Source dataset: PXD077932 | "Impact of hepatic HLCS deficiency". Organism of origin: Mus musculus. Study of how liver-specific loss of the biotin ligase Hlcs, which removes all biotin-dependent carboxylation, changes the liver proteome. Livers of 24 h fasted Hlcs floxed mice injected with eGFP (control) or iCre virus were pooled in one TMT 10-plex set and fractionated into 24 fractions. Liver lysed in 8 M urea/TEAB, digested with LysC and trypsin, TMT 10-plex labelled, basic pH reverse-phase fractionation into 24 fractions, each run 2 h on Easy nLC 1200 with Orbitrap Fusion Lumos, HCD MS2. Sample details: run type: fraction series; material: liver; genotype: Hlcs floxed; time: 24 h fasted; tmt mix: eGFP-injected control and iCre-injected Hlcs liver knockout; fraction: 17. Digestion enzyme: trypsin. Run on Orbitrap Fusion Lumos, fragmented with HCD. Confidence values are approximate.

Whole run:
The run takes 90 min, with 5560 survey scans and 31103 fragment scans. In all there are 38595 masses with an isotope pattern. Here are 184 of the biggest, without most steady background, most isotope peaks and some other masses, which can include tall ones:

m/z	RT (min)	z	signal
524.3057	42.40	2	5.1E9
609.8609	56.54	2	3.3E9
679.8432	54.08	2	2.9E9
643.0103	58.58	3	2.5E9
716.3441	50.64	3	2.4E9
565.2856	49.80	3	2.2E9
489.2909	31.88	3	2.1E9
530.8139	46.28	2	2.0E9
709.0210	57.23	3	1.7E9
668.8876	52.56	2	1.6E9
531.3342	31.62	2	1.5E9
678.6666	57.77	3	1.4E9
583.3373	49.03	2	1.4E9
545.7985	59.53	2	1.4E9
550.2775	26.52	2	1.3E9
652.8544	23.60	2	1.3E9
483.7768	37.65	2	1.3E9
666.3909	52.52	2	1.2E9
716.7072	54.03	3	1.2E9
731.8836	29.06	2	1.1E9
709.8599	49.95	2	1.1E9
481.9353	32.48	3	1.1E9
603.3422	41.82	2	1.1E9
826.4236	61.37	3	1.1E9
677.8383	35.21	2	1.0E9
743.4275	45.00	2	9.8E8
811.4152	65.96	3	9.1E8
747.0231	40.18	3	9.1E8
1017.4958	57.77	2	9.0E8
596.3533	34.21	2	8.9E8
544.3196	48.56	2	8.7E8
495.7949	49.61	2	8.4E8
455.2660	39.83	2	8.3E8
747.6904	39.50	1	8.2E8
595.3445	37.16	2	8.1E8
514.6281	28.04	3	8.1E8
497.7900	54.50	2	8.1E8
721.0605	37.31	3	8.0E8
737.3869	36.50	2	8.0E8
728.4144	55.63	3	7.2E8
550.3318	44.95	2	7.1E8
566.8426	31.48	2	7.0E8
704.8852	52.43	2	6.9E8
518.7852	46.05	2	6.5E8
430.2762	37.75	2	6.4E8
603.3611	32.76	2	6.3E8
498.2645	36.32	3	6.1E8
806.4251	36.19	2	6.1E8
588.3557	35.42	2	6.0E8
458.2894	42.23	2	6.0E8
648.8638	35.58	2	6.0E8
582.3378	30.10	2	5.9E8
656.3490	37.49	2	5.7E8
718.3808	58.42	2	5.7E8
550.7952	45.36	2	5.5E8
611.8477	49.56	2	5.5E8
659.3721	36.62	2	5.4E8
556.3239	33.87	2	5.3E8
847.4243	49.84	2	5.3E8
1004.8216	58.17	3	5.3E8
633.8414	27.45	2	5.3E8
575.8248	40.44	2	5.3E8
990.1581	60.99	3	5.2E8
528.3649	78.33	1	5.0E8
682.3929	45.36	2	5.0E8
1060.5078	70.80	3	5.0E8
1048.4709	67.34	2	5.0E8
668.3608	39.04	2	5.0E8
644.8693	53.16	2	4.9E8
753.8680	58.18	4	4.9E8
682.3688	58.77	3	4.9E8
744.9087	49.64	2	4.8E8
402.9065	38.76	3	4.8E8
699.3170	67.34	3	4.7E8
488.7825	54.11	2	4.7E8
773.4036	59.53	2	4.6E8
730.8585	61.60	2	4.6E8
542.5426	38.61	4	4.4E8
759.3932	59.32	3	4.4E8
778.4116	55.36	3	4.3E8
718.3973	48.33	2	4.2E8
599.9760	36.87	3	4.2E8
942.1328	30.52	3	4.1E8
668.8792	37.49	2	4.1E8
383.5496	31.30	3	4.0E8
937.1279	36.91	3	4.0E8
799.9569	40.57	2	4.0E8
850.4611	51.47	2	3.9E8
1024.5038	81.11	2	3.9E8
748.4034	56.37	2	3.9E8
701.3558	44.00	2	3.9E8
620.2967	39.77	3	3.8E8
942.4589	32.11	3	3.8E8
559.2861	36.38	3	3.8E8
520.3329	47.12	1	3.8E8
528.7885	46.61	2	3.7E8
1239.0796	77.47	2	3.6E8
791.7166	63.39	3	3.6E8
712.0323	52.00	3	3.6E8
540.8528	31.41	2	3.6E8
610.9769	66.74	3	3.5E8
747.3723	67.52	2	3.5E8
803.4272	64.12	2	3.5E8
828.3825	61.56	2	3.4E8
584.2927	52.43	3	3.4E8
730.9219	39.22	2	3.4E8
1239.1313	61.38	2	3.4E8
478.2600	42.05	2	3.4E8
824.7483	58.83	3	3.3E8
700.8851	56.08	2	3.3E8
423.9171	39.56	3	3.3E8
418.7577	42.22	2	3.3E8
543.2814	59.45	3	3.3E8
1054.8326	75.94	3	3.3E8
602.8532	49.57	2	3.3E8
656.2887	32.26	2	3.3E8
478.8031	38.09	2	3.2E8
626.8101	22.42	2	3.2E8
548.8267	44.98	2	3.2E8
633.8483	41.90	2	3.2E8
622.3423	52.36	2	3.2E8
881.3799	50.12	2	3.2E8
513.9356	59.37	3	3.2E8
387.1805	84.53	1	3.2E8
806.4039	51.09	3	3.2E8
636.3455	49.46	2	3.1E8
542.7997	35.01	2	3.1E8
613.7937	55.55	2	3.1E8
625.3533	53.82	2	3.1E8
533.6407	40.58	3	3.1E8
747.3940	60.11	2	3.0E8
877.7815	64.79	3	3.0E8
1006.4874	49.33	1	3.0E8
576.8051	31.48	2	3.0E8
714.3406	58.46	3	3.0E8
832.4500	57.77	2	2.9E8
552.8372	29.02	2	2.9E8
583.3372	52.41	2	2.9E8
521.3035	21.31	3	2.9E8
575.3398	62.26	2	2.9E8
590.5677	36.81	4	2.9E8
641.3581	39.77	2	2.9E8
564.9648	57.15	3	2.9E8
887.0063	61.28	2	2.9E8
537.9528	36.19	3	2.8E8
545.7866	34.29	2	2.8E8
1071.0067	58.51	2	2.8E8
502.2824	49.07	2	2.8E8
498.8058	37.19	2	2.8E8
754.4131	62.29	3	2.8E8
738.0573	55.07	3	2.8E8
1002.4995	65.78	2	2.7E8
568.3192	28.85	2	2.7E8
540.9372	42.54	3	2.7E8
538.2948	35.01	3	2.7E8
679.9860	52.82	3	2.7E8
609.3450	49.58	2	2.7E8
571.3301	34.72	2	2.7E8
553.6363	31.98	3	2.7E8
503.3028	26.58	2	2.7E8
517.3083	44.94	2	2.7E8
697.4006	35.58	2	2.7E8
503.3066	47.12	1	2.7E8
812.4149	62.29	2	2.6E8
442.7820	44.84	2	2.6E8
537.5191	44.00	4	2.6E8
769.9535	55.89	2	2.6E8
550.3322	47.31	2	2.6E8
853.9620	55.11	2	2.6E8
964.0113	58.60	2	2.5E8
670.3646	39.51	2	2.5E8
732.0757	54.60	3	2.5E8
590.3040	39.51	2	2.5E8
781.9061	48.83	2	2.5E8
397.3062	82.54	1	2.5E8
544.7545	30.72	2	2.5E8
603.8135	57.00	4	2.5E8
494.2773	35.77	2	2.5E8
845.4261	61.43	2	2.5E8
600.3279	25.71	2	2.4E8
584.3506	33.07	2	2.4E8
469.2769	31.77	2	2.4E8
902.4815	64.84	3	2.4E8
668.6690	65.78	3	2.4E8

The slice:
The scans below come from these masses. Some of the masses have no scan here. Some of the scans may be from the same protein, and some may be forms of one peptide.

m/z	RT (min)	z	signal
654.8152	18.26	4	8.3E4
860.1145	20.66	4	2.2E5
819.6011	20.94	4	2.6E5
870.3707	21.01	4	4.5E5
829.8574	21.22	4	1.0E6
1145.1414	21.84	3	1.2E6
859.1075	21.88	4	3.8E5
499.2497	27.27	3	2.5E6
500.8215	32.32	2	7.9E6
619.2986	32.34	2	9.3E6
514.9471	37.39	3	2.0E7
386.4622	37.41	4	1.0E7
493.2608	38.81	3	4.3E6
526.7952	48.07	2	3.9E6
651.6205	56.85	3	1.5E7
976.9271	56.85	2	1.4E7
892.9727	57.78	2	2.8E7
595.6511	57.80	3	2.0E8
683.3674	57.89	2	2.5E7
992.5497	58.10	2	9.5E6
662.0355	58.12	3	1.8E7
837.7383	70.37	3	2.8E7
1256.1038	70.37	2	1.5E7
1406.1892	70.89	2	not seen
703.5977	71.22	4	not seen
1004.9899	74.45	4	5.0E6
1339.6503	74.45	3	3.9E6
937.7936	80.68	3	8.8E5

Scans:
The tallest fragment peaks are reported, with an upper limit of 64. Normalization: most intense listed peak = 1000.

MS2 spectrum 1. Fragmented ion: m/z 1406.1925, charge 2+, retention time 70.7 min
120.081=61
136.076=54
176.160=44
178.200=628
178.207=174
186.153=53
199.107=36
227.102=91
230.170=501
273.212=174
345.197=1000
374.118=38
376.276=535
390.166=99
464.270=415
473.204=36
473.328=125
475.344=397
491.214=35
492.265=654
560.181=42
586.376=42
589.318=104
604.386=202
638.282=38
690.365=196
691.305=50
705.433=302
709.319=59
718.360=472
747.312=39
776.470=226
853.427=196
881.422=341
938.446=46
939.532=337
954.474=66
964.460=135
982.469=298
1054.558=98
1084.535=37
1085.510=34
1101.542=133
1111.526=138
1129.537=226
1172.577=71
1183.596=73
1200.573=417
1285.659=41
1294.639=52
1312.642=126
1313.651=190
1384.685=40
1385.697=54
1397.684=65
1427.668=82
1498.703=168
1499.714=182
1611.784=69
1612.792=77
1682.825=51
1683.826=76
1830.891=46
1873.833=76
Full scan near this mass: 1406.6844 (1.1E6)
Proposed sequence: [+229.1629]-DFPEYTFAIADEEDYATEVK[+229.1629]
ID confidence: 0.99
Peak labels: 376.276: y1, 475.344: y2, 604.386: y3, 705.433: y4, 776.470: y5, 939.532: y6, 1054.558: y7, 1183.596: y8, 1312.642: y9, 1427.668: y10, 1498.703: y11, 1611.784: y12, 1682.825: y13, 345.197: b1, 492.265: b2, 589.318: b3, 718.360: b4, 881.422: b5, 982.469: b6, 1129.537: b7, 1200.573: b8, 1313.651: b9, 1384.685: b10, 1499.714: b11, 586.376: y3-H2O, 1294.639: y9-H2O, 964.460: b6-H2O, 1111.526: b7-H2O, 464.270: a2, 690.365: a4, 853.427: a5, 954.474: a6, 1101.542: a7, 1172.577: a8, 1285.659: a9, 199.107: internal-PE-CO, 227.102: internal-PE, 374.118: internal-DEE, 390.166: internal-PEY, 491.214: internal-PEYT, 638.282: internal-PEYTF, 709.319: internal-PEYTFA, 120.081: immonium F, 136.076: immonium Y, 230.170: whole tag, 1385.697: b10 iso1, 1612.792: y12 iso1, 1683.826: y13 iso1

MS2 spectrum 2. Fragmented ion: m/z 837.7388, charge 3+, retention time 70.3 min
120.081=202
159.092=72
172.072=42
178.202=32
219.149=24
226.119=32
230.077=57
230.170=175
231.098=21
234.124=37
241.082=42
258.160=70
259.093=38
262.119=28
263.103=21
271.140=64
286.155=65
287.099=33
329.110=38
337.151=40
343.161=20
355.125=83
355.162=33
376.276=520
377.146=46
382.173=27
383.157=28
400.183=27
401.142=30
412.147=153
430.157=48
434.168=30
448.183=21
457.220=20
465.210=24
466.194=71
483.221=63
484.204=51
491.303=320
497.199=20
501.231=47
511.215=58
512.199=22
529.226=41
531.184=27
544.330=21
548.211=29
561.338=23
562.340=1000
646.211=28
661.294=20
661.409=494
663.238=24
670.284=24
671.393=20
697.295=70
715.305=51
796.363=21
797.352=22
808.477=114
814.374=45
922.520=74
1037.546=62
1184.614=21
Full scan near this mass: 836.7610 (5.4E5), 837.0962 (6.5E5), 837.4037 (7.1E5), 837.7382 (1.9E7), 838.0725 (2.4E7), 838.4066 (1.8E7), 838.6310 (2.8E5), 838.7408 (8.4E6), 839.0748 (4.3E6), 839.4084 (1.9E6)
Proposed sequence: EENGVWVLNDGNFDNFVADK[+229.1629]
ID confidence: 0.99
Peak labels: 376.276: y1, 491.303: y2, 562.340: y3, 661.409: y4, 808.477: y5, 922.520: y6, 1037.546: y7, 1184.614: y8, 259.093: b2, 430.157: b4, 529.226: b5, 715.305: b6, 814.374: b7, 544.330: y3-H2O, 241.082: b2-H2O, 355.125: b3-H2O, 412.147: b4-H2O, 511.215: b5-H2O, 512.199: b5-NH3, 697.295: b6-H2O, 796.363: b7-H2O, 797.352: b7-NH3, 231.098: a2, 501.231: a5, 172.072: internal-NG, 230.077: internal-ND, 234.124: internal-NF-CO, 258.160: internal-VW-CO, 262.119: internal-NF, 263.103: internal-FD, 271.140: internal-NGV, 286.155: internal-VW, 287.099: internal-NDG, 343.161: internal-LND, 377.146: internal-NFD, 400.183: internal-ENGV, 401.142: internal-NDGN, 434.168: internal-DGNF, 457.220: internal-NGVW, 120.081: immonium F, 159.092: immonium W, 230.170: whole tag

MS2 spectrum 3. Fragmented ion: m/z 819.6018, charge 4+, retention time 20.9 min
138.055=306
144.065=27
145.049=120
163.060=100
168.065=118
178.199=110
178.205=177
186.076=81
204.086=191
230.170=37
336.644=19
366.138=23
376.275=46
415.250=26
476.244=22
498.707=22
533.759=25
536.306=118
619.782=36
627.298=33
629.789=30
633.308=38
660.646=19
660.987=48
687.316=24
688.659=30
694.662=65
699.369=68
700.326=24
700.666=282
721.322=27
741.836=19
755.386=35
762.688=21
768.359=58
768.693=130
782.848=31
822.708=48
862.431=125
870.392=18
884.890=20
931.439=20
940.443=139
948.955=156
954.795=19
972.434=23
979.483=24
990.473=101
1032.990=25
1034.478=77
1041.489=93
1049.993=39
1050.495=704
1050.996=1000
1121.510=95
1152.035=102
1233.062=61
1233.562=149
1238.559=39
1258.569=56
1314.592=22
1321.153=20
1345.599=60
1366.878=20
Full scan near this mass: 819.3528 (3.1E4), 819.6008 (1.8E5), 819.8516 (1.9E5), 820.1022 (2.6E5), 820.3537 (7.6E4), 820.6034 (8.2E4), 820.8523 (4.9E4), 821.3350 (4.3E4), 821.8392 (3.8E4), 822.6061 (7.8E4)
Proposed sequence: [+229.1629]-AN[+1378.4757]HSHSGDYYC[+57.0215]K[+229.1629]
ID confidence: 0.90
Peak labels: 376.275: y1, 536.306: y2, 699.369: y3, 862.431: y4, 1034.478: y6, 1121.510: y7, 1258.569: y8, 629.789: y8 2+, 1345.599: y9, 741.836: y10 2+, 415.250: b2, 138.055: ox HexNAc fragment, 144.065: ox HexNAc fragment, 168.065: ox HexNAc-2H2O, 186.076: ox HexNAc-H2O, 204.086: ox HexNAc, 366.138: ox HexHexNAc, 700.666: Y1 3+, 768.359: Y2 3+, 948.955: Y0 2+, 1050.495: Y1 2+, 1152.035: Y2 2+, 1233.062: Y3 2+, 230.170: whole tag, 768.693: Y2 3+ iso1, 1050.996: Y1 2+ iso1, 1233.562: Y3 2+ iso1

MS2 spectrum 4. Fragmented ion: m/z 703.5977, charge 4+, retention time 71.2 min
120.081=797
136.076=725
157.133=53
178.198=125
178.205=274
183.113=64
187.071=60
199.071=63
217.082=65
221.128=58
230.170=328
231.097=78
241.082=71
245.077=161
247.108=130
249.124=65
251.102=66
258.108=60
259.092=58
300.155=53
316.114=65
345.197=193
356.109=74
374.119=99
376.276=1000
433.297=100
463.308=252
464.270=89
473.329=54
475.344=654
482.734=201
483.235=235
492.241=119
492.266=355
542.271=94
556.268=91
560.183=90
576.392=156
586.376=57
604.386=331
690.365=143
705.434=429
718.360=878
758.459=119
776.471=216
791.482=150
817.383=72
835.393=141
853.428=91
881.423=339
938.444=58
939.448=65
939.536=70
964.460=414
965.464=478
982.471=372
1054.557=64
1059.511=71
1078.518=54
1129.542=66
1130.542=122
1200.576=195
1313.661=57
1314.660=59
Same neutral mass as scan 1, in a different charge state and at about the same time. Recurring here: scan 1's b9, y1, y2, y3, y4, y5, y6 and y7.
Proposed sequence: [+229.1629]-DFPEYTFAIADEEDYATEVK[+229.1629]
ID confidence: 0.99
Peak labels: 376.276: y1, 475.344: y2, 604.386: y3, 705.434: y4, 776.471: y5, 939.536: y6, 1054.557: y7, 345.197: b1, 492.266: b2, 718.360: b4, 881.423: b5, 982.471: b6, 1129.542: b7, 1200.576: b8, 1313.661: b9, 586.376: y3-H2O, 758.459: y5-H2O, 964.460: b6-H2O, 464.270: a2, 690.365: a4, 853.428: a5, 187.071: internal-AD, 217.082: internal-DE-CO, 221.128: internal-TF-CO, 231.097: internal-TE, 241.082: internal-EE-H2O, 245.077: internal-DE, 249.124: internal-TF, 259.092: internal-EE, 300.155: internal-IAD, 316.114: internal-ADE, 356.109: internal-DEE-H2O, 374.119: internal-DEE, 120.081: immonium F, 136.076: immonium Y, 230.170: whole tag, 965.464: b6-H2O iso1, 1314.660: b9 iso1

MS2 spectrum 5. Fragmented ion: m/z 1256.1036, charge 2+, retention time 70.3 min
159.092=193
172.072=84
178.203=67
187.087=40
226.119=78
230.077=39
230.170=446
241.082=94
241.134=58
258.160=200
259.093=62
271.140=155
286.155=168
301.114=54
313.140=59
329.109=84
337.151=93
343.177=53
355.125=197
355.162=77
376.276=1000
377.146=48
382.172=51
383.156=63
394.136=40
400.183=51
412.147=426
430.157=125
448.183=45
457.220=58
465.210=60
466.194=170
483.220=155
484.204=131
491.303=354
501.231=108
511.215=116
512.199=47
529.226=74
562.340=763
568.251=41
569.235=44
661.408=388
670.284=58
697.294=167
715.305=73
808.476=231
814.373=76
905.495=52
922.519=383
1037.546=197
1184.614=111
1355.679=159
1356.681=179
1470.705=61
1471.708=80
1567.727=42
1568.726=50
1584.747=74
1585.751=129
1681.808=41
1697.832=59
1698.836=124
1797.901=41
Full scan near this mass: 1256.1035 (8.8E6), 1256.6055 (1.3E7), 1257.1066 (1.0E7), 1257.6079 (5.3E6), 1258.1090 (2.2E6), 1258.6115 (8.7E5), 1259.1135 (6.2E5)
The same neutral mass as scan 2, in a different charge state and at about the same time. The peaks in common include that scan's y1, y2, y3, y4, y5, y6, y7 and y8.
Proposed sequence: EENGVWVLNDGNFDNFVADK[+229.1629]
ID confidence: 0.99
Peak labels: 376.276: y1, 491.303: y2, 562.340: y3, 661.408: y4, 808.476: y5, 922.519: y6, 1037.546: y7, 1184.614: y8, 1355.679: y10, 1470.705: y11, 1584.747: y12, 1697.832: y13, 259.093: b2, 430.157: b4, 529.226: b5, 715.305: b6, 814.373: b7, 905.495: y6-NH3, 1567.727: y12-NH3, 241.082: b2-H2O, 355.125: b3-H2O, 412.147: b4-H2O, 511.215: b5-H2O, 512.199: b5-NH3, 697.294: b6-H2O, 501.231: a5, 172.072: internal-NG, 230.077: internal-ND, 258.160: internal-VW-CO, 271.140: internal-NGV, 286.155: internal-VW, 301.114: internal-ENG, 343.177: internal-GVW, 377.146: internal-NFD, 400.183: internal-ENGV, 457.220: internal-NGVW, 159.092: immonium W, 230.170: whole tag, 1356.681: y10 iso1, 1471.708: y11 iso1, 1568.726: y12-NH3 iso1, 1585.751: y12 iso1

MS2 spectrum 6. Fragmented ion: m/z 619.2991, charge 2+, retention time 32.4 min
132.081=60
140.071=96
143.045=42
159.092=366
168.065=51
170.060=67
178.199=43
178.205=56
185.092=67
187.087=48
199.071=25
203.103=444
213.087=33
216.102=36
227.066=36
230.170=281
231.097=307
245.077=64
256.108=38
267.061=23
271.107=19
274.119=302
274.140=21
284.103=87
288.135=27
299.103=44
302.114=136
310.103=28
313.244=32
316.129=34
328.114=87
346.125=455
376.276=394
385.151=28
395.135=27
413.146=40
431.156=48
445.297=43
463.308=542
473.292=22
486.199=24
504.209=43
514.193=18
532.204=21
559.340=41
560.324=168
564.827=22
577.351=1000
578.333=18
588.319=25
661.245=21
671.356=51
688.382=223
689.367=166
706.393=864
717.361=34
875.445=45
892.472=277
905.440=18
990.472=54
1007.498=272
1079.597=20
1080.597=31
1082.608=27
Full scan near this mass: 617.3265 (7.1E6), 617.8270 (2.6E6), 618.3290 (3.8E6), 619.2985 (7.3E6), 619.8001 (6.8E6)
Proposed sequence: TEDWENSK[+229.1629]
ID confidence: 0.99
Peak labels: 376.276: y1, 463.308: y2, 577.351: y3, 706.393: y4, 892.472: y5, 1007.498: y6, 231.097: b2, 346.125: b3, 532.204: b4, 661.245: b5, 445.297: y2-H2O, 559.340: y3-H2O, 560.324: y3-NH3, 688.382: y4-H2O, 689.367: y4-NH3, 875.445: y5-NH3, 990.472: y6-NH3, 213.087: b2-H2O, 328.114: b3-H2O, 514.193: b4-H2O, 203.103: a2, 504.209: a4, 227.066: internal-ED-H2O, 245.077: internal-ED, 274.119: internal-DW-CO, 288.135: internal-WE-CO, 302.114: internal-DW, 316.129: internal-WE, 413.146: internal-EDW-H2O, 431.156: internal-EDW, 159.092: immonium W, 230.170: whole tag

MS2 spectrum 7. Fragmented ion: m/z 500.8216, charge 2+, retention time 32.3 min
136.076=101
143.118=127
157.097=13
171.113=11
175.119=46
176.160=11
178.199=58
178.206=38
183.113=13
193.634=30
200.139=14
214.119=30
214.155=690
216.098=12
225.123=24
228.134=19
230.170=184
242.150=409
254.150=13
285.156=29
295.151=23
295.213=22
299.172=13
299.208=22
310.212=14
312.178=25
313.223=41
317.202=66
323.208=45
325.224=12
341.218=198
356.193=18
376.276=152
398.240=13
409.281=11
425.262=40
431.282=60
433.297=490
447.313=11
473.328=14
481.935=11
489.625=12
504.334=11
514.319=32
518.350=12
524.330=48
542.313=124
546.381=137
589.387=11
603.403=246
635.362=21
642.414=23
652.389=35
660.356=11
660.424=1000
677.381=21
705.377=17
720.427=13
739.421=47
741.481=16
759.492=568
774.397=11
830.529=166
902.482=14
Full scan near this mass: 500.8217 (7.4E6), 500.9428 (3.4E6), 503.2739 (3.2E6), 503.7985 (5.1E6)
Proposed sequence: NLINLGK[+229.1629]
ID confidence: 0.95
Peak labels: 376.276: y1, 433.297: y2, 546.381: y3, 660.424: y4, 228.134: b2, 341.218: b3, 642.414: y4-H2O, 323.208: b3-H2O, 200.139: a2, 313.223: a3, 285.156: internal-NLG, 398.240: internal-INLG, 230.170: whole tag

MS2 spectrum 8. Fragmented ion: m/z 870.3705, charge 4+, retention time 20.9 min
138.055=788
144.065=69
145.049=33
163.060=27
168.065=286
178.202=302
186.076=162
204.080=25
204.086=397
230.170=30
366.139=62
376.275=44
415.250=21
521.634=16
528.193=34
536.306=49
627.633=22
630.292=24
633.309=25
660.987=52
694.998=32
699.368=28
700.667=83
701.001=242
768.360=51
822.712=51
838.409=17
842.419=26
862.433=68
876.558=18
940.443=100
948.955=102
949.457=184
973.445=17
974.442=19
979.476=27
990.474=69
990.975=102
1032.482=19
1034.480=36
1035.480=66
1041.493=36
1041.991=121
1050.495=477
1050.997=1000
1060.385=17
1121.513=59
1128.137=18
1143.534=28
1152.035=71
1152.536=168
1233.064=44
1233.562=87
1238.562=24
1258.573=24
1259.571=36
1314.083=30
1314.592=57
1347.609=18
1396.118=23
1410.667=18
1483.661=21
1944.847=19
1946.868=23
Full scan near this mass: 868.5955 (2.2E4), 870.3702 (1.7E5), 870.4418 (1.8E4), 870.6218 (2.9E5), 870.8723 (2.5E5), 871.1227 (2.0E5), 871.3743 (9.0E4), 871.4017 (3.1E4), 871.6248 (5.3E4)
Proposed sequence: [+229.1629]-ANHSHSGDYYC[+57.0215]K[+229.1629] carrying about 1582 Da of N-glycan of unsettled composition
ID confidence: 0.90
Peak labels: 376.275: y1, 536.306: y2, 699.368: y3, 862.433: y4, 1034.480: y6, 1121.513: y7, 1258.573: y8, 415.250: b2, 1035.480: b8, 138.055: ox HexNAc fragment, 144.065: ox HexNAc fragment, 168.065: ox HexNAc-2H2O, 186.076: ox HexNAc-H2O, 204.086: ox HexNAc, 366.139: ox HexHexNAc, 528.193: ox Hex2HexNAc, 700.667: Y1 3+, 768.360: Y2 3+, 948.955: Y0 2+, 1050.495: Y1 2+, 1152.035: Y2 2+, 1233.064: Y3 2+, 1314.083: Y4 2+, 230.170: whole tag, 949.457: Y0 2+ iso1, 1050.997: Y1 2+ iso1, 1152.536: Y2 2+ iso1, 1233.562: Y3 2+ iso1, 1259.571: y8 iso1, 1314.592: Y4 2+ iso1

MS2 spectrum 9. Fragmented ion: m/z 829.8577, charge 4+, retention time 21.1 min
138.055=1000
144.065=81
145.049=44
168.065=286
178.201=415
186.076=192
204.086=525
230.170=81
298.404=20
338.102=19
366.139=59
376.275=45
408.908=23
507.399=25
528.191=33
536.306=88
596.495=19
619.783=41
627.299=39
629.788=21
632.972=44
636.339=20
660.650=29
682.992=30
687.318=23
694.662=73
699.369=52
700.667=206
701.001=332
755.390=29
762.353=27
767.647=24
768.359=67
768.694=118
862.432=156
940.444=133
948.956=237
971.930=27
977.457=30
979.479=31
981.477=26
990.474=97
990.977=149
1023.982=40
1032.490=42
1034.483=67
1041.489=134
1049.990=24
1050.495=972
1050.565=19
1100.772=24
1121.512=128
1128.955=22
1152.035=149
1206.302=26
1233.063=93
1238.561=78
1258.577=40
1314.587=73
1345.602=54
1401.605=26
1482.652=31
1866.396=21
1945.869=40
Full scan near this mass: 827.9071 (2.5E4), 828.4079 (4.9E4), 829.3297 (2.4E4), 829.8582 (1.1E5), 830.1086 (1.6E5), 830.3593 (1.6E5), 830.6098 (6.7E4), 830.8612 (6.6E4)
Proposed sequence: [+229.1629]-AN[+1419.5022]HSHSGDYYC[+57.0215]K[+229.1629]
ID confidence: 0.90
Peak labels: 376.275: y1, 536.306: y2, 699.369: y3, 862.432: y4, 977.457: y5, 1034.483: y6, 1121.512: y7, 1258.577: y8, 629.788: y8 2+, 1345.602: y9, 1482.652: y10, 138.055: ox HexNAc fragment, 144.065: ox HexNAc fragment, 168.065: ox HexNAc-2H2O, 186.076: ox HexNAc-H2O, 204.086: ox HexNAc, 366.139: ox HexHexNAc, 528.191: ox Hex2HexNAc, 632.972: Y0 3+, 700.667: Y1 3+, 768.359: Y2 3+, 948.956: Y0 2+, 1050.495: Y1 2+, 1152.035: Y2 2+, 1233.063: Y3 2+, 230.170: whole tag, 701.001: Y1 3+ iso1, 768.694: Y2 3+ iso1

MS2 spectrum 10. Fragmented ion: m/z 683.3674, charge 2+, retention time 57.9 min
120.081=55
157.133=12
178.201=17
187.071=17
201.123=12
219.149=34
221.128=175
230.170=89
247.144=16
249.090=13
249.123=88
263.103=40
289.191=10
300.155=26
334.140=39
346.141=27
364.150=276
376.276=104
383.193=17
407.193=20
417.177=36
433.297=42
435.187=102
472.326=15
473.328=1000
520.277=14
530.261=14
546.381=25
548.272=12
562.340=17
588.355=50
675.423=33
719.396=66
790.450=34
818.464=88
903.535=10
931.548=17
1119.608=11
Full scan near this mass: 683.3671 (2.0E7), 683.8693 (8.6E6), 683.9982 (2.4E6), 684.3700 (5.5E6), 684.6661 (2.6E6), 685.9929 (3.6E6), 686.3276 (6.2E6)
Proposed sequence: TFDAIVMDPK[+229.1629]
ID confidence: 0.99
Peak labels: 376.276: y1, 473.328: y2, 588.355: y3, 719.396: y4, 818.464: y5, 931.548: y6, 249.123: b2, 364.150: b3, 435.187: b4, 548.272: b5, 346.141: b3-H2O, 417.177: b4-H2O, 530.261: b5-H2O, 221.128: a2, 407.193: a4, 520.277: a5, 187.071: internal-DA, 263.103: internal-FD, 300.155: internal-DAI, 334.140: internal-FDA, 120.081: immonium F, 230.170: whole tag

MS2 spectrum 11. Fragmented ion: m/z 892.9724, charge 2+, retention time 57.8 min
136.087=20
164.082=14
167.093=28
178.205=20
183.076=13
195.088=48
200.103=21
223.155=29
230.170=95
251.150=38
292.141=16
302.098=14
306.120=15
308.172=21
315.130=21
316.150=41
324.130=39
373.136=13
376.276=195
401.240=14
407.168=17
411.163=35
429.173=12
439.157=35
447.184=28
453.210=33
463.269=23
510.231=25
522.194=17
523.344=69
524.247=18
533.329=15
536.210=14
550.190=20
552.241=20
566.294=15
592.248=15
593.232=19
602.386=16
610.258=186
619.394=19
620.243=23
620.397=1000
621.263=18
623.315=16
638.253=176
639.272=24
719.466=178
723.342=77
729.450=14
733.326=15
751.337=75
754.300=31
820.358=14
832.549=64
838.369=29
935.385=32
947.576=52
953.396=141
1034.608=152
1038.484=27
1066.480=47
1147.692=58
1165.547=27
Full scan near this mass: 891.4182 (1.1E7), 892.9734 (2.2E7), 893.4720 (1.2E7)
Proposed sequence: AQDEGHLSDIVPFK[+229.1629]
ID confidence: 0.99
Peak labels: 376.276: y1, 523.344: y2, 620.397: y3, 719.466: y4, 832.549: y5, 947.576: y6, 1034.608: y7, 1147.692: y8, 200.103: b2, 315.130: b3, 638.253: b6, 751.337: b7, 838.369: b8, 953.396: b9, 1066.480: b10, 1165.547: b11, 602.386: y3-H2O, 183.076: b2-NH3, 620.243: b6-H2O, 733.326: b7-H2O, 820.358: b8-H2O, 935.385: b9-H2O, 610.258: a6, 723.342: a7, 1038.484: a10, 167.093: internal-GH-CO, 195.088: internal-GH, 223.155: internal-HL-CO, 251.150: internal-HL, 302.098: internal-DEG, 306.120: internal-EGH-H2O, 308.172: internal-GHL, 316.150: internal-LSD, 324.130: internal-EGH, 373.136: internal-QDE, 439.157: internal-DEGH, 453.210: internal-HLSD, 230.170: whole tag

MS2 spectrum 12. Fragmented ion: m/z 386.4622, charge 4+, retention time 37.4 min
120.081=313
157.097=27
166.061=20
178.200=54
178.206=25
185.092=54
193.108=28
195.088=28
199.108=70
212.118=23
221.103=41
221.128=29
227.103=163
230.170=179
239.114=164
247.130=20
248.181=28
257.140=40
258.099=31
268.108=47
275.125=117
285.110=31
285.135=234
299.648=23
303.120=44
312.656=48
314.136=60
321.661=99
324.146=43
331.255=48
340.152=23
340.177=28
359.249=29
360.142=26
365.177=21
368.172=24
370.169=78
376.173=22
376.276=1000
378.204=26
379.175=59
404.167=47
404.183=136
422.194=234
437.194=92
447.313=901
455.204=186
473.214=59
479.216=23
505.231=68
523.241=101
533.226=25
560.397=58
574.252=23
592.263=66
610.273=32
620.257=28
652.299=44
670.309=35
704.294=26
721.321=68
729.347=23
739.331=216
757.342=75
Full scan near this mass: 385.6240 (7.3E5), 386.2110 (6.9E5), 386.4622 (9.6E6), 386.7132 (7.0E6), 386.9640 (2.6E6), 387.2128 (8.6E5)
Proposed sequence: FHHTFSPEIAK[+229.1629]
ID confidence: 0.99
Peak labels: 376.276: y1, 447.313: y2, 560.397: y3, 285.135: b2, 422.194: b3, 523.241: b4, 670.309: b5, 757.342: b6, 379.175: b6 2+, 359.249: y1-NH3, 404.183: b3-H2O, 505.231: b4-H2O, 652.299: b5-H2O, 739.331: b6-H2O, 370.169: b6-H2O 2+, 257.140: a2, 729.347: a6, 157.097: internal-SP-CO, 185.092: internal-SP, 199.108: internal-PE-CO, 221.103: internal-HT-H2O, 227.103: internal-PE, 239.114: internal-HT, 247.130: internal-HH-CO, 275.125: internal-HH, 314.136: internal-SPE, 376.173: internal-HHT, 473.214: internal-HTFS, 120.081: immonium F, 230.170: whole tag

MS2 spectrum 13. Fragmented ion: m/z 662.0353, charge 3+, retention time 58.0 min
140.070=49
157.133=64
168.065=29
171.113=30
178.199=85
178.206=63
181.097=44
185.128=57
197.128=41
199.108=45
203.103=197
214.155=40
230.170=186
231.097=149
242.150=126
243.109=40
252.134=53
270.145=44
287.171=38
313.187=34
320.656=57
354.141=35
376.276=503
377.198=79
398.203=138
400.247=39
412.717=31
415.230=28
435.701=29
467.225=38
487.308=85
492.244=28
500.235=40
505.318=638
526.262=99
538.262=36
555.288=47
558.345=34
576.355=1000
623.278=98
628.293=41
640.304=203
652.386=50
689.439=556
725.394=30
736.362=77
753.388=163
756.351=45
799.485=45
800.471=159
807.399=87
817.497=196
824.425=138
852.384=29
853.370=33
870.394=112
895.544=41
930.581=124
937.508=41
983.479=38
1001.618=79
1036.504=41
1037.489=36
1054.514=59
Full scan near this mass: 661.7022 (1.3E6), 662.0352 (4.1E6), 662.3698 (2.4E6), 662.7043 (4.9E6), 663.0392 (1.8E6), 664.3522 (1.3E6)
Proposed sequence: TEPTAQQNLALQLAEK[+229.1629]
ID confidence: 0.99
Peak labels: 376.276: y1, 505.318: y2, 576.355: y3, 689.439: y4, 817.497: y5, 930.581: y6, 1001.618: y7, 231.097: b2, 500.235: b5, 628.293: b6, 756.351: b7, 870.394: b8, 983.479: b9, 1054.514: b10, 487.308: y2-H2O, 558.345: y3-H2O, 799.485: y5-H2O, 800.471: y5-NH3, 400.247: y5-H2O 2+, 852.384: b8-H2O, 853.370: b8-NH3, 1036.504: b10-H2O, 1037.489: b10-NH3, 203.103: a2, 157.133: internal-LA-CO, 171.113: internal-PT-CO, 181.097: internal-PT-H2O, 185.128: internal-LA, 199.108: internal-PT, 214.155: internal-LQ-CO, 242.150: internal-LQ, 243.109: internal-QN, 252.134: internal-PTA-H2O, 270.145: internal-PTA, 313.187: internal-ALQ, 398.203: internal-PTAQ, 526.262: internal-PTAQQ, 640.304: internal-PTAQQN, 230.170: whole tag

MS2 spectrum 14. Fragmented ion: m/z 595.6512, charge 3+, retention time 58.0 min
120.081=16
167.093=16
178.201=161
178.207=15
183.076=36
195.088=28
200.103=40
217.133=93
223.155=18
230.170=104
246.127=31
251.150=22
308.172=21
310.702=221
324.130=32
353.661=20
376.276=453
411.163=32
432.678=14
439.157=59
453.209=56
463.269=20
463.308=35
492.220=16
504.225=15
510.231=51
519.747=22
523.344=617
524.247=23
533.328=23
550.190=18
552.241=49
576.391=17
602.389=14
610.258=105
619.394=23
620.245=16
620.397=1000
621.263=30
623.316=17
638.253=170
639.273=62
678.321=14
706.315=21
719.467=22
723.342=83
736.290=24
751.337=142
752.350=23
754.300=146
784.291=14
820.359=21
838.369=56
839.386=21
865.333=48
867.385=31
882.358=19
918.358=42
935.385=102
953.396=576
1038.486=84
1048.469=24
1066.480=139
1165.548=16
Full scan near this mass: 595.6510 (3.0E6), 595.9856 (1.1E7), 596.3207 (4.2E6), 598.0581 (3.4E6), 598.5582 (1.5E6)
Same neutral mass as scan 11, at another charge and at about the same time. The peaks in common include scan 11's b8, b9, b10, b11, y1, y2, y3 and y4.
Proposed sequence: AQDEGHLSDIVPFK[+229.1629]
ID confidence: 0.99
Peak labels: 376.276: y1, 523.344: y2, 620.397: y3, 310.702: y3 2+, 719.467: y4, 200.103: b2, 638.253: b6, 751.337: b7, 838.369: b8, 953.396: b9, 1066.480: b10, 1165.548: b11, 602.389: y3-H2O, 183.076: b2-NH3, 620.245: b6-H2O, 820.359: b8-H2O, 935.385: b9-H2O, 1048.469: b10-H2O, 610.258: a6, 723.342: a7, 1038.486: a10, 167.093: internal-GH-CO, 195.088: internal-GH, 223.155: internal-HL-CO, 251.150: internal-HL, 308.172: internal-GHL, 324.130: internal-EGH, 439.157: internal-DEGH, 453.209: internal-HLSD, 120.081: immonium F, 230.170: whole tag

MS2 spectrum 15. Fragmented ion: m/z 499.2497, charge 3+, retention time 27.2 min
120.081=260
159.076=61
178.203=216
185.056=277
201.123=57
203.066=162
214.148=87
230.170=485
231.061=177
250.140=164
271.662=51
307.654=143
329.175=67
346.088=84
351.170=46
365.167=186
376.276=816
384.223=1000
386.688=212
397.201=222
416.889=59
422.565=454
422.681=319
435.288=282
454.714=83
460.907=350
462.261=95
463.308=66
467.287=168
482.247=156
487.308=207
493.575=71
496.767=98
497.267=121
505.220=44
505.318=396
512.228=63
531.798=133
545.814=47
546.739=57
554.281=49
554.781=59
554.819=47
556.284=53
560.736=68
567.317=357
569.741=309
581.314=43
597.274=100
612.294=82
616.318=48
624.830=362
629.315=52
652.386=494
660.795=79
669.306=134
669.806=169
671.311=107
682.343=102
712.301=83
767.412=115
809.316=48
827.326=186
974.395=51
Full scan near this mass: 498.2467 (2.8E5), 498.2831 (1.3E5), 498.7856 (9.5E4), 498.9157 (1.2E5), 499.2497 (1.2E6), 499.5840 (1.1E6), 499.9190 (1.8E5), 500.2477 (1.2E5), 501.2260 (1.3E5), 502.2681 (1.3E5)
Proposed sequence: DDDARRDFEK[+229.1629]
ID confidence: 0.99
Peak labels: 376.276: y1, 505.318: y2, 652.386: y3, 767.412: y4, 462.261: y5 2+, 384.223: y7 3+, 422.565: y8 3+, 460.907: y9 3+, 231.061: b2, 346.088: b3, 365.167: b6 2+, 422.681: b7 2+, 560.736: b9 2+, 487.308: y2-H2O, 531.798: y6-NH3 2+, 567.317: y7-NH3 2+, 624.830: y8-NH3 2+, 682.343: y9-NH3 2+, 712.301: b6-NH3, 827.326: b7-NH3, 974.395: b8-NH3, 203.066: a2, 493.575: prec-NH3 3+, 120.081: immonium F, 230.170: whole tag

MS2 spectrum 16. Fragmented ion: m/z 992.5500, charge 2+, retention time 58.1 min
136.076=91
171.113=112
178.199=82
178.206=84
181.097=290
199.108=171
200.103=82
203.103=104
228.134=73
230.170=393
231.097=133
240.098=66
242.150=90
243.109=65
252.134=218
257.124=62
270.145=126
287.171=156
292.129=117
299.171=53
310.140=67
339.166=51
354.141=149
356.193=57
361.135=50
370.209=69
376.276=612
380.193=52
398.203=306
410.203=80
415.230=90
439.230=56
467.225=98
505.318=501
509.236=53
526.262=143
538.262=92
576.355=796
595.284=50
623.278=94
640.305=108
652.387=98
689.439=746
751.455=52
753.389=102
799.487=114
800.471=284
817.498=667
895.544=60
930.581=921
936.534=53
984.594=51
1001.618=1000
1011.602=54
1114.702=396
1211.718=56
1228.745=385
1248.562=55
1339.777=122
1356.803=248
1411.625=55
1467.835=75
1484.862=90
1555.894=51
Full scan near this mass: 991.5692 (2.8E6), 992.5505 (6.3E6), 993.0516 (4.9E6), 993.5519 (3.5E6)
The same neutral mass as scan 13, at another charge and at about the same time. Shared peaks include scan 13's b2, y1, y2, y3, y4, y5, y6 and y7.
Proposed sequence: TEPTAQQNLALQLAEK[+229.1629]
ID confidence: 0.99
Peak labels: 376.276: y1, 505.318: y2, 576.355: y3, 689.439: y4, 817.498: y5, 930.581: y6, 1001.618: y7, 1114.702: y8, 1228.745: y9, 1356.803: y10, 1484.862: y11, 1555.894: y12, 231.097: b2, 799.487: y5-H2O, 800.471: y5-NH3, 984.594: y7-NH3, 1211.718: y9-NH3, 1339.777: y10-NH3, 1467.835: y11-NH3, 310.140: b3-H2O, 203.103: a2, 171.113: internal-PT-CO, 181.097: internal-PT-H2O, 199.108: internal-PT, 200.103: internal-AQ, 228.134: internal-NL, 242.150: internal-LQ, 243.109: internal-QN, 252.134: internal-PTA-H2O, 257.124: internal-QQ, 270.145: internal-PTA, 299.171: internal-NLA, 356.193: internal-QNL, 398.203: internal-PTAQ, 526.262: internal-PTAQQ, 640.305: internal-PTAQQN, 230.170: whole tag

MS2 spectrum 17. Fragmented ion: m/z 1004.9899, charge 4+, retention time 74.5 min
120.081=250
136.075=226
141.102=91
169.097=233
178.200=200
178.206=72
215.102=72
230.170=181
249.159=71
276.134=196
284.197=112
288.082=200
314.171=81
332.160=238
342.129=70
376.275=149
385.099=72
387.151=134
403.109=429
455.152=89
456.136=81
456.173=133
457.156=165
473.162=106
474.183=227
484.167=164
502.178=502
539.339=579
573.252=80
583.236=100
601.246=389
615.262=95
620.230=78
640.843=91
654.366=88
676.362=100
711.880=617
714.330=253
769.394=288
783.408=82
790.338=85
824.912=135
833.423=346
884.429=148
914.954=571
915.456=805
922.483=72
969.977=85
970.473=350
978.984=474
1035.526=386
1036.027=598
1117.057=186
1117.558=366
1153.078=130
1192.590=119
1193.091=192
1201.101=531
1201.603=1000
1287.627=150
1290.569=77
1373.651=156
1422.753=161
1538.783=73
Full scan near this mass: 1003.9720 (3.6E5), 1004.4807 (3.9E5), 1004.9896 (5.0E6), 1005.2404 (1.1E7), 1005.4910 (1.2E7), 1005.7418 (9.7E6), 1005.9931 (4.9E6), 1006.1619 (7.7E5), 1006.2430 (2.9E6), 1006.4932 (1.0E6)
Proposed sequence: DGDDVVIIGLFQGDGDPAYLQYQDAANNLREDYK[+229.1629]
ID confidence: 0.99
Peak labels: 376.275: y1, 539.339: y2, 654.366: y3, 783.408: y4, 640.843: y8 2+, 676.362: y9 2+, 1422.753: y10, 711.880: y10 2+, 769.394: y11 2+, 833.423: y12 2+, 914.954: y13 2+, 978.984: y14 2+, 1035.526: y15 2+, 1117.057: y16 2+, 1201.101: y18 2+, 288.082: b3, 403.109: b4, 502.178: b5, 601.246: b6, 714.330: b7, 884.429: b9, 922.483: y5-NH3, 824.912: y12-NH3 2+, 969.977: y14-H2O 2+, 970.473: y14-NH3 2+, 1192.590: y18-NH3 2+, 385.099: b4-H2O, 484.167: b5-H2O, 583.236: b6-H2O, 474.183: a5, 573.252: a6, 141.102: internal-PA-CO, 169.097: internal-PA, 215.102: internal-DV, 276.134: internal-FQ, 284.197: internal-IIG, 314.171: internal-DVV, 332.160: internal-PAY, 387.151: internal-GDDV, 120.081: immonium F, 136.075: immonium Y, 230.170: whole tag, 915.456: y13 2+ iso1, 1036.027: y15 2+ iso1, 1117.558: y16 2+ iso1, 1193.091: y18-NH3 2+ iso1, 1201.603: y18 2+ iso1

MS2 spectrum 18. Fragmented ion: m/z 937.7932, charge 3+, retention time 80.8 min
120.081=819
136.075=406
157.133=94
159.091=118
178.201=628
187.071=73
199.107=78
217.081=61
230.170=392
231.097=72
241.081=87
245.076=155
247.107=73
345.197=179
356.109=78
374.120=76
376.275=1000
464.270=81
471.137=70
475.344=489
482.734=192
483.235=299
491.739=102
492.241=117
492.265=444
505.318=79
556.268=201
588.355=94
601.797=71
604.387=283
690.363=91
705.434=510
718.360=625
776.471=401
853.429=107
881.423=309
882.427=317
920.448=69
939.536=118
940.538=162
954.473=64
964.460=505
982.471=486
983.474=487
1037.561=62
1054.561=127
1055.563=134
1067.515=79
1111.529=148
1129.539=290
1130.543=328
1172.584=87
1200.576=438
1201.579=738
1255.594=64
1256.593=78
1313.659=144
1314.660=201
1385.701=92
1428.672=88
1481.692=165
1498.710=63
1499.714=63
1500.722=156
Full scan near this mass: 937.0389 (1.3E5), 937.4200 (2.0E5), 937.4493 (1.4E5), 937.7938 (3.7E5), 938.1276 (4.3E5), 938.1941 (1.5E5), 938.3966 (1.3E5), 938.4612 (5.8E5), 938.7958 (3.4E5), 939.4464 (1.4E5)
Same neutral mass as scan 4, at another charge, but 10 min later. The peaks in common include scan 4's b9, y1, y2, y3, y4, y5, y6 and y7.
Proposed sequence: [+229.1629]-DFPEYTFAIADEEDYATEVK[+229.1629]
ID confidence: 0.99
Peak labels: 376.275: y1, 475.344: y2, 604.387: y3, 705.434: y4, 776.471: y5, 939.536: y6, 1054.561: y7, 1498.710: y11, 345.197: b1, 492.265: b2, 718.360: b4, 881.423: b5, 982.471: b6, 1129.539: b7, 1200.576: b8, 1313.659: b9, 1499.714: b11, 964.460: b6-H2O, 1111.529: b7-H2O, 464.270: a2, 690.363: a4, 853.429: a5, 954.473: a6, 1172.584: a8, 187.071: internal-AD, 217.081: internal-DE-CO, 231.097: internal-TE, 245.076: internal-DE, 356.109: internal-DEE-H2O, 374.120: internal-DEE, 120.081: immonium F, 136.075: immonium Y, 230.170: whole tag, 882.427: b5 iso1, 983.474: b6 iso1, 1055.563: y7 iso1, 1130.543: b7 iso1, 1314.660: b9 iso1

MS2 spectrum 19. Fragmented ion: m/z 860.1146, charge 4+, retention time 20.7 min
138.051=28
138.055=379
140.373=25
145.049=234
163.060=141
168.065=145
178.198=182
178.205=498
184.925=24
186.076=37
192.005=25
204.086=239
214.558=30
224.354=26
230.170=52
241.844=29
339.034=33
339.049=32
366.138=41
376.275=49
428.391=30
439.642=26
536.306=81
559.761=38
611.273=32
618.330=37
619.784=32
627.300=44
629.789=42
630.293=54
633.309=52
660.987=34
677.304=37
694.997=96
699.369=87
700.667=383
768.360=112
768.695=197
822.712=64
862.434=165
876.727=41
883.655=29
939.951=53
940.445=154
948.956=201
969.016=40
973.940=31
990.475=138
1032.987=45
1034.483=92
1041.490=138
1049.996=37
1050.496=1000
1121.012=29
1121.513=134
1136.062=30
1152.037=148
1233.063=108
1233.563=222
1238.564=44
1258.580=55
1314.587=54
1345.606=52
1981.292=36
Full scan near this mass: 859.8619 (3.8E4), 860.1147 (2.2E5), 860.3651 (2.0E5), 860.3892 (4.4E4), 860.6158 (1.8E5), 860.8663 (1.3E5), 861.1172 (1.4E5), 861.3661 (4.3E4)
Proposed sequence: [+229.1629]-AN[+1540.5285]HSHSGDYYC[+57.0215]K[+229.1629]
ID confidence: 0.90
Peak labels: 376.275: y1, 536.306: y2, 699.369: y3, 862.434: y4, 1034.483: y6, 1121.513: y7, 1258.580: y8, 629.789: y8 2+, 1345.606: y9, 138.055: ox HexNAc fragment, 168.065: ox HexNAc-2H2O, 186.076: ox HexNAc-H2O, 204.086: ox HexNAc, 366.138: ox HexHexNAc, 700.667: Y1 3+, 768.360: Y2 3+, 948.956: Y0 2+, 1050.496: Y1 2+, 1152.037: Y2 2+, 1233.063: Y3 2+, 230.170: whole tag, 630.293: y8 2+ iso1, 768.695: Y2 3+ iso1, 1233.563: Y3 2+ iso1

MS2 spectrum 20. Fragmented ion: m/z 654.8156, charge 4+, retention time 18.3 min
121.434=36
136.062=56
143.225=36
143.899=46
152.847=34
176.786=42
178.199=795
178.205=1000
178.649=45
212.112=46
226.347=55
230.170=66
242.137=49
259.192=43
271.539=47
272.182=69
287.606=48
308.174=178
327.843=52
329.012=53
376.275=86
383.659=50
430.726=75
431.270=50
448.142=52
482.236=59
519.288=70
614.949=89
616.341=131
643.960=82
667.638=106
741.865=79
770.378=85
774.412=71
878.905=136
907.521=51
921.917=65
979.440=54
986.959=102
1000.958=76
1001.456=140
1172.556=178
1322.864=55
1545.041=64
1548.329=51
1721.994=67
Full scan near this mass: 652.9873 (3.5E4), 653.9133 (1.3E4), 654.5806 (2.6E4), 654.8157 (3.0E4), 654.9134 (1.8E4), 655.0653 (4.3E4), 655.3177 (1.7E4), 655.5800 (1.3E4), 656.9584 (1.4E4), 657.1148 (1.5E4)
Proposed sequence: [+229.1629]-RGGDTGSGC[+57.0215]GPGRPEGDSAPAATTR
ID confidence: 0.90
Peak labels: 519.288: y5, 616.341: y6, 774.412: y8, 1172.556: y12, 741.865: y15 2+, 770.378: y16 2+, 878.905: y18 2+, 1001.456: y21 2+, 308.174: b4 2+, 430.726: b7 2+, 482.236: b13 3+, 921.917: b17 2+, 614.949: b17 3+, 643.960: b18 3+, 1000.958: b19 2+, 667.638: b19 3+, 230.170: whole tag

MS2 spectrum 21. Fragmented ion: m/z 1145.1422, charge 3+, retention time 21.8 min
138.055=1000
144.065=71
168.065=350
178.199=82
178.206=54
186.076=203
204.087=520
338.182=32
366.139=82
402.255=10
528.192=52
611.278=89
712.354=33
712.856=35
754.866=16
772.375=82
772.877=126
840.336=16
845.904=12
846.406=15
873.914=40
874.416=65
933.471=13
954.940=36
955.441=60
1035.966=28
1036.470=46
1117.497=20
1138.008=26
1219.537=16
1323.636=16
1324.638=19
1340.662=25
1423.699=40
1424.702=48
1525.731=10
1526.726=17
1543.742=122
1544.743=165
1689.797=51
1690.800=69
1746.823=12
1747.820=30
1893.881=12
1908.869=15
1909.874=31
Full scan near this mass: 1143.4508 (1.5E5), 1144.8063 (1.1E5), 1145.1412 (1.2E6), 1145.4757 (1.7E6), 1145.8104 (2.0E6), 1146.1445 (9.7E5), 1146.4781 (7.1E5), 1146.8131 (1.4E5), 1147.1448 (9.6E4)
Proposed sequence: [+229.1629]-ATVN[+2092.7452]DSGEYR
ID confidence: 0.90
Peak labels: 338.182: y2, 611.278: y5, 840.336: y7, 402.255: b2, 138.055: ox HexNAc fragment, 144.065: ox HexNAc fragment, 168.065: ox HexNAc-2H2O, 186.076: ox HexNAc-H2O, 204.087: ox HexNAc, 366.139: ox HexHexNAc, 528.192: ox Hex2HexNAc, 772.375: Y1 2+, 873.914: Y2 2+, 954.940: Y3 2+, 1035.966: Y4 2+, 1340.662: Y0, 1543.742: Y1, 1689.797: Y1+Fuc, 1746.823: Y2, 1908.869: Y3, 772.877: Y1 2+ iso1, 874.416: Y2 2+ iso1, 955.441: Y3 2+ iso1, 1036.470: Y4 2+ iso1, 1544.743: Y1 iso1, 1690.800: Y1+Fuc iso1, 1909.874: Y3 iso1

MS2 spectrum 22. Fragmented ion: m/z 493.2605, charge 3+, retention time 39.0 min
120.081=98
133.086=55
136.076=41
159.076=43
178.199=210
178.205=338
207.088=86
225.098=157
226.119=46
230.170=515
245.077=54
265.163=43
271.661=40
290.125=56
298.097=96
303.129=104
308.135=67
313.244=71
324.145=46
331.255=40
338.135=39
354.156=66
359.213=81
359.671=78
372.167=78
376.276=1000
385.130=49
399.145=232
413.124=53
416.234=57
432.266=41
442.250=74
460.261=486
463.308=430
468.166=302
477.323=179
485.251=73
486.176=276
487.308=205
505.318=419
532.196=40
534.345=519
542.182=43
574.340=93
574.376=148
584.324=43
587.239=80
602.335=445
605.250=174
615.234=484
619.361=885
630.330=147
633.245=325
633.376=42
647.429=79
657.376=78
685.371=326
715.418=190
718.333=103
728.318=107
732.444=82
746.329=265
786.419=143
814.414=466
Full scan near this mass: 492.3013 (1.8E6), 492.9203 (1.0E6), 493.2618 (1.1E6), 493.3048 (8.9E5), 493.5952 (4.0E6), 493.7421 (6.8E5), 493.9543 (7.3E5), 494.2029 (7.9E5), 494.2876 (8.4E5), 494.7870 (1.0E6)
Proposed sequence: TC[+57.0215]HSFIINEK[+229.1629]
ID confidence: 0.99
Peak labels: 376.276: y1, 505.318: y2, 619.361: y3, 732.444: y4, 399.145: b3, 486.176: b4, 633.245: b5, 746.329: b6, 487.308: y2-H2O, 602.335: y3-NH3, 715.418: y4-NH3, 468.166: b4-H2O, 615.234: b5-H2O, 728.318: b6-H2O, 605.250: a5, 718.333: a6, 207.088: internal-HS-H2O, 225.098: internal-HS, 298.097: internal-C[+57.0215]H, 354.156: internal-HSF-H2O, 372.167: internal-HSF, 385.130: internal-C[+57.0215]HS, 485.251: internal-HSFI, 532.196: internal-C[+57.0215]HSF, 120.081: immonium F, 230.170: whole tag

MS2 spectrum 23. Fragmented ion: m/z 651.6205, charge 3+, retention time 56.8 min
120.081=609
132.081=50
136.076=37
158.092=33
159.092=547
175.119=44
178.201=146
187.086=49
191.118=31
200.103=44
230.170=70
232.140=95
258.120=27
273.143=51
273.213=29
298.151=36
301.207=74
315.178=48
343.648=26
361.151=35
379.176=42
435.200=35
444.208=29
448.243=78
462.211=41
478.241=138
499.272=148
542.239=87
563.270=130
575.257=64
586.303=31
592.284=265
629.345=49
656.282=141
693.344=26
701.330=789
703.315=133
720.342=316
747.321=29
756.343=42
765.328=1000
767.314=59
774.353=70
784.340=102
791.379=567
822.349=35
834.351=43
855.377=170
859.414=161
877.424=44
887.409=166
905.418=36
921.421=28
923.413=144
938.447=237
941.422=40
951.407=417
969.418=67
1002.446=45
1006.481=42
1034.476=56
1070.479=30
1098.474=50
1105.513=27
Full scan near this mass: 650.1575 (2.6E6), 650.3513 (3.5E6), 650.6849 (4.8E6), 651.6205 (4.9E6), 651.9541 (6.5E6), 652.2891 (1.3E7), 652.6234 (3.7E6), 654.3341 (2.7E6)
Proposed sequence: [+229.1629]-AM[+15.9949]DSDWFAQNYM[+15.9949]GR
ID confidence: 0.99
Peak labels: 175.119: y1, 232.140: y2, 379.176: y3, 542.239: y4, 656.282: y5, 784.340: y6, 855.377: y7, 1002.446: y8, 301.207: b1, 448.243: b2, 563.270: b3, 765.328: b5, 951.407: b6, 1098.474: b7, 158.092: y1-NH3, 315.178: y3-CH4SO, 478.241: y4-CH4SO, 592.284: y5-CH4SO, 720.342: y6-CH4SO, 767.314: y6-NH3, 791.379: y7-CH4SO, 938.447: y8-CH4SO, 499.272: b3-CH4SO, 586.303: b4-CH4SO, 701.330: b5-CH4SO, 747.321: b5-H2O, 887.409: b6-CH4SO, 1034.476: b7-CH4SO, 1105.513: b8-CH4SO, 273.213: a1, 923.413: a6, 1070.479: a7, 200.103: internal-AQ, 120.081: immonium F, 136.076: immonium Y, 159.092: immonium W, 230.170: whole tag

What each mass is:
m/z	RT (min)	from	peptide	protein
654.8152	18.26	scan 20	[+229.1629]-RGGDTGSGC[+57.0215]GPGRPEGDSAPAATTR	Vcf1
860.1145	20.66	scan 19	[+229.1629]-AN[+1540.5285]HSHSGDYYC[+57.0215]K[+229.1629]	Fcgr2 (or a close relative)
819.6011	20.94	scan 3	[+229.1629]-AN[+1378.4757]HSHSGDYYC[+57.0215]K[+229.1629]	Fcgr2 (or a close relative)
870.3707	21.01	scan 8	[+229.1629]-ANHSHSGDYYC[+57.0215]K[+229.1629] carrying about 1582 Da of N-glycan of unsettled composition	Fcgr2 (or a close relative)
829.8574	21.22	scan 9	[+229.1629]-AN[+1419.5022]HSHSGDYYC[+57.0215]K[+229.1629]	Fcgr2 (or a close relative)
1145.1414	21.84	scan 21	[+229.1629]-ATVN[+2092.7452]DSGEYR	Fcgr2 (or a close relative)
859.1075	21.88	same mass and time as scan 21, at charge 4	[+229.1629]-ATVN[+2092.7452]DSGEYR	Fcgr2 (or a close relative)
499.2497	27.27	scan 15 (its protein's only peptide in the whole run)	DDDARRDFEK[+229.1629]	Ttc36 (rests on one peptide)
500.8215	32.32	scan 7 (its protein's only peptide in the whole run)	NLINLGK[+229.1629]	Baiap2l1 (rests on one peptide)
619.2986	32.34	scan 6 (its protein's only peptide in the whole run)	TEDWENSK[+229.1629]	Mrps35 (rests on one peptide)
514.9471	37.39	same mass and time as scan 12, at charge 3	FHHTFSPEIAK[+229.1629]	Pdia4
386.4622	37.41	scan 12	FHHTFSPEIAK[+229.1629]	Pdia4
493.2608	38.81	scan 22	TC[+57.0215]HSFIINEK[+229.1629]	Eif3c
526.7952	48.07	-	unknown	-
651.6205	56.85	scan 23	[+229.1629]-AM[+15.9949]DSDWFAQNYM[+15.9949]GR	Hadhb
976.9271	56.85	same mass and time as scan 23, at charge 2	[+229.1629]-AM[+15.9949]DSDWFAQNYM[+15.9949]GR	Hadhb
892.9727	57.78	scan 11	AQDEGHLSDIVPFK[+229.1629]	Hadhb
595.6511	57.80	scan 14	AQDEGHLSDIVPFK[+229.1629]	Hadhb
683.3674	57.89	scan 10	TFDAIVMDPK[+229.1629]	Pdia4
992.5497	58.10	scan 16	TEPTAQQNLALQLAEK[+229.1629]	Eif3c
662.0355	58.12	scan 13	TEPTAQQNLALQLAEK[+229.1629]	Eif3c
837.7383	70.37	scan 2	EENGVWVLNDGNFDNFVADK[+229.1629]	Pdia4
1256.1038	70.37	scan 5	EENGVWVLNDGNFDNFVADK[+229.1629]	Pdia4
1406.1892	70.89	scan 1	[+229.1629]-DFPEYTFAIADEEDYATEVK[+229.1629]	Pdia4
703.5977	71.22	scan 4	[+229.1629]-DFPEYTFAIADEEDYATEVK[+229.1629]	Pdia4
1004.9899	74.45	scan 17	DGDDVVIIGLFQGDGDPAYLQYQDAANNLREDYK[+229.1629]	Pdia4
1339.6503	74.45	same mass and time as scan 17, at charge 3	DGDDVVIIGLFQGDGDPAYLQYQDAANNLREDYK[+229.1629]	Pdia4
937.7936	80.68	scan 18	[+229.1629]-DFPEYTFAIADEEDYATEVK[+229.1629]	Pdia4

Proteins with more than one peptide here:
- Scans 1, 2, 4, 5, 10, 12, 17 and 18: 5 peptides of Protein disulfide-isomerase A4 (Pdia4, P08003). These scans cover residues 53-72, 295-339, 437-456 and 527-536 of its 638 residues.
- Scans 3, 8, 9, 19 and 21: 2 peptides of Low affinity immunoglobulin gamma Fc region receptor II (Fcgr2, P08101). These scans cover residues 89-98 and 172-183 of its 330 residues. Each could also come from a close relative.
- Scans 11, 14 and 23: 2 peptides of Trifunctional enzyme subunit beta, mitochondrial (Hadhb, Q99JY0). These scans cover residues 256-269 and 393-406 of its 475 residues.
- Scans 13, 16 and 22: 2 peptides of Eukaryotic translation initiation factor 3 subunit C (Eif3c, Q8R1B4). These scans cover residues 749-758 and 845-860 of its 911 residues.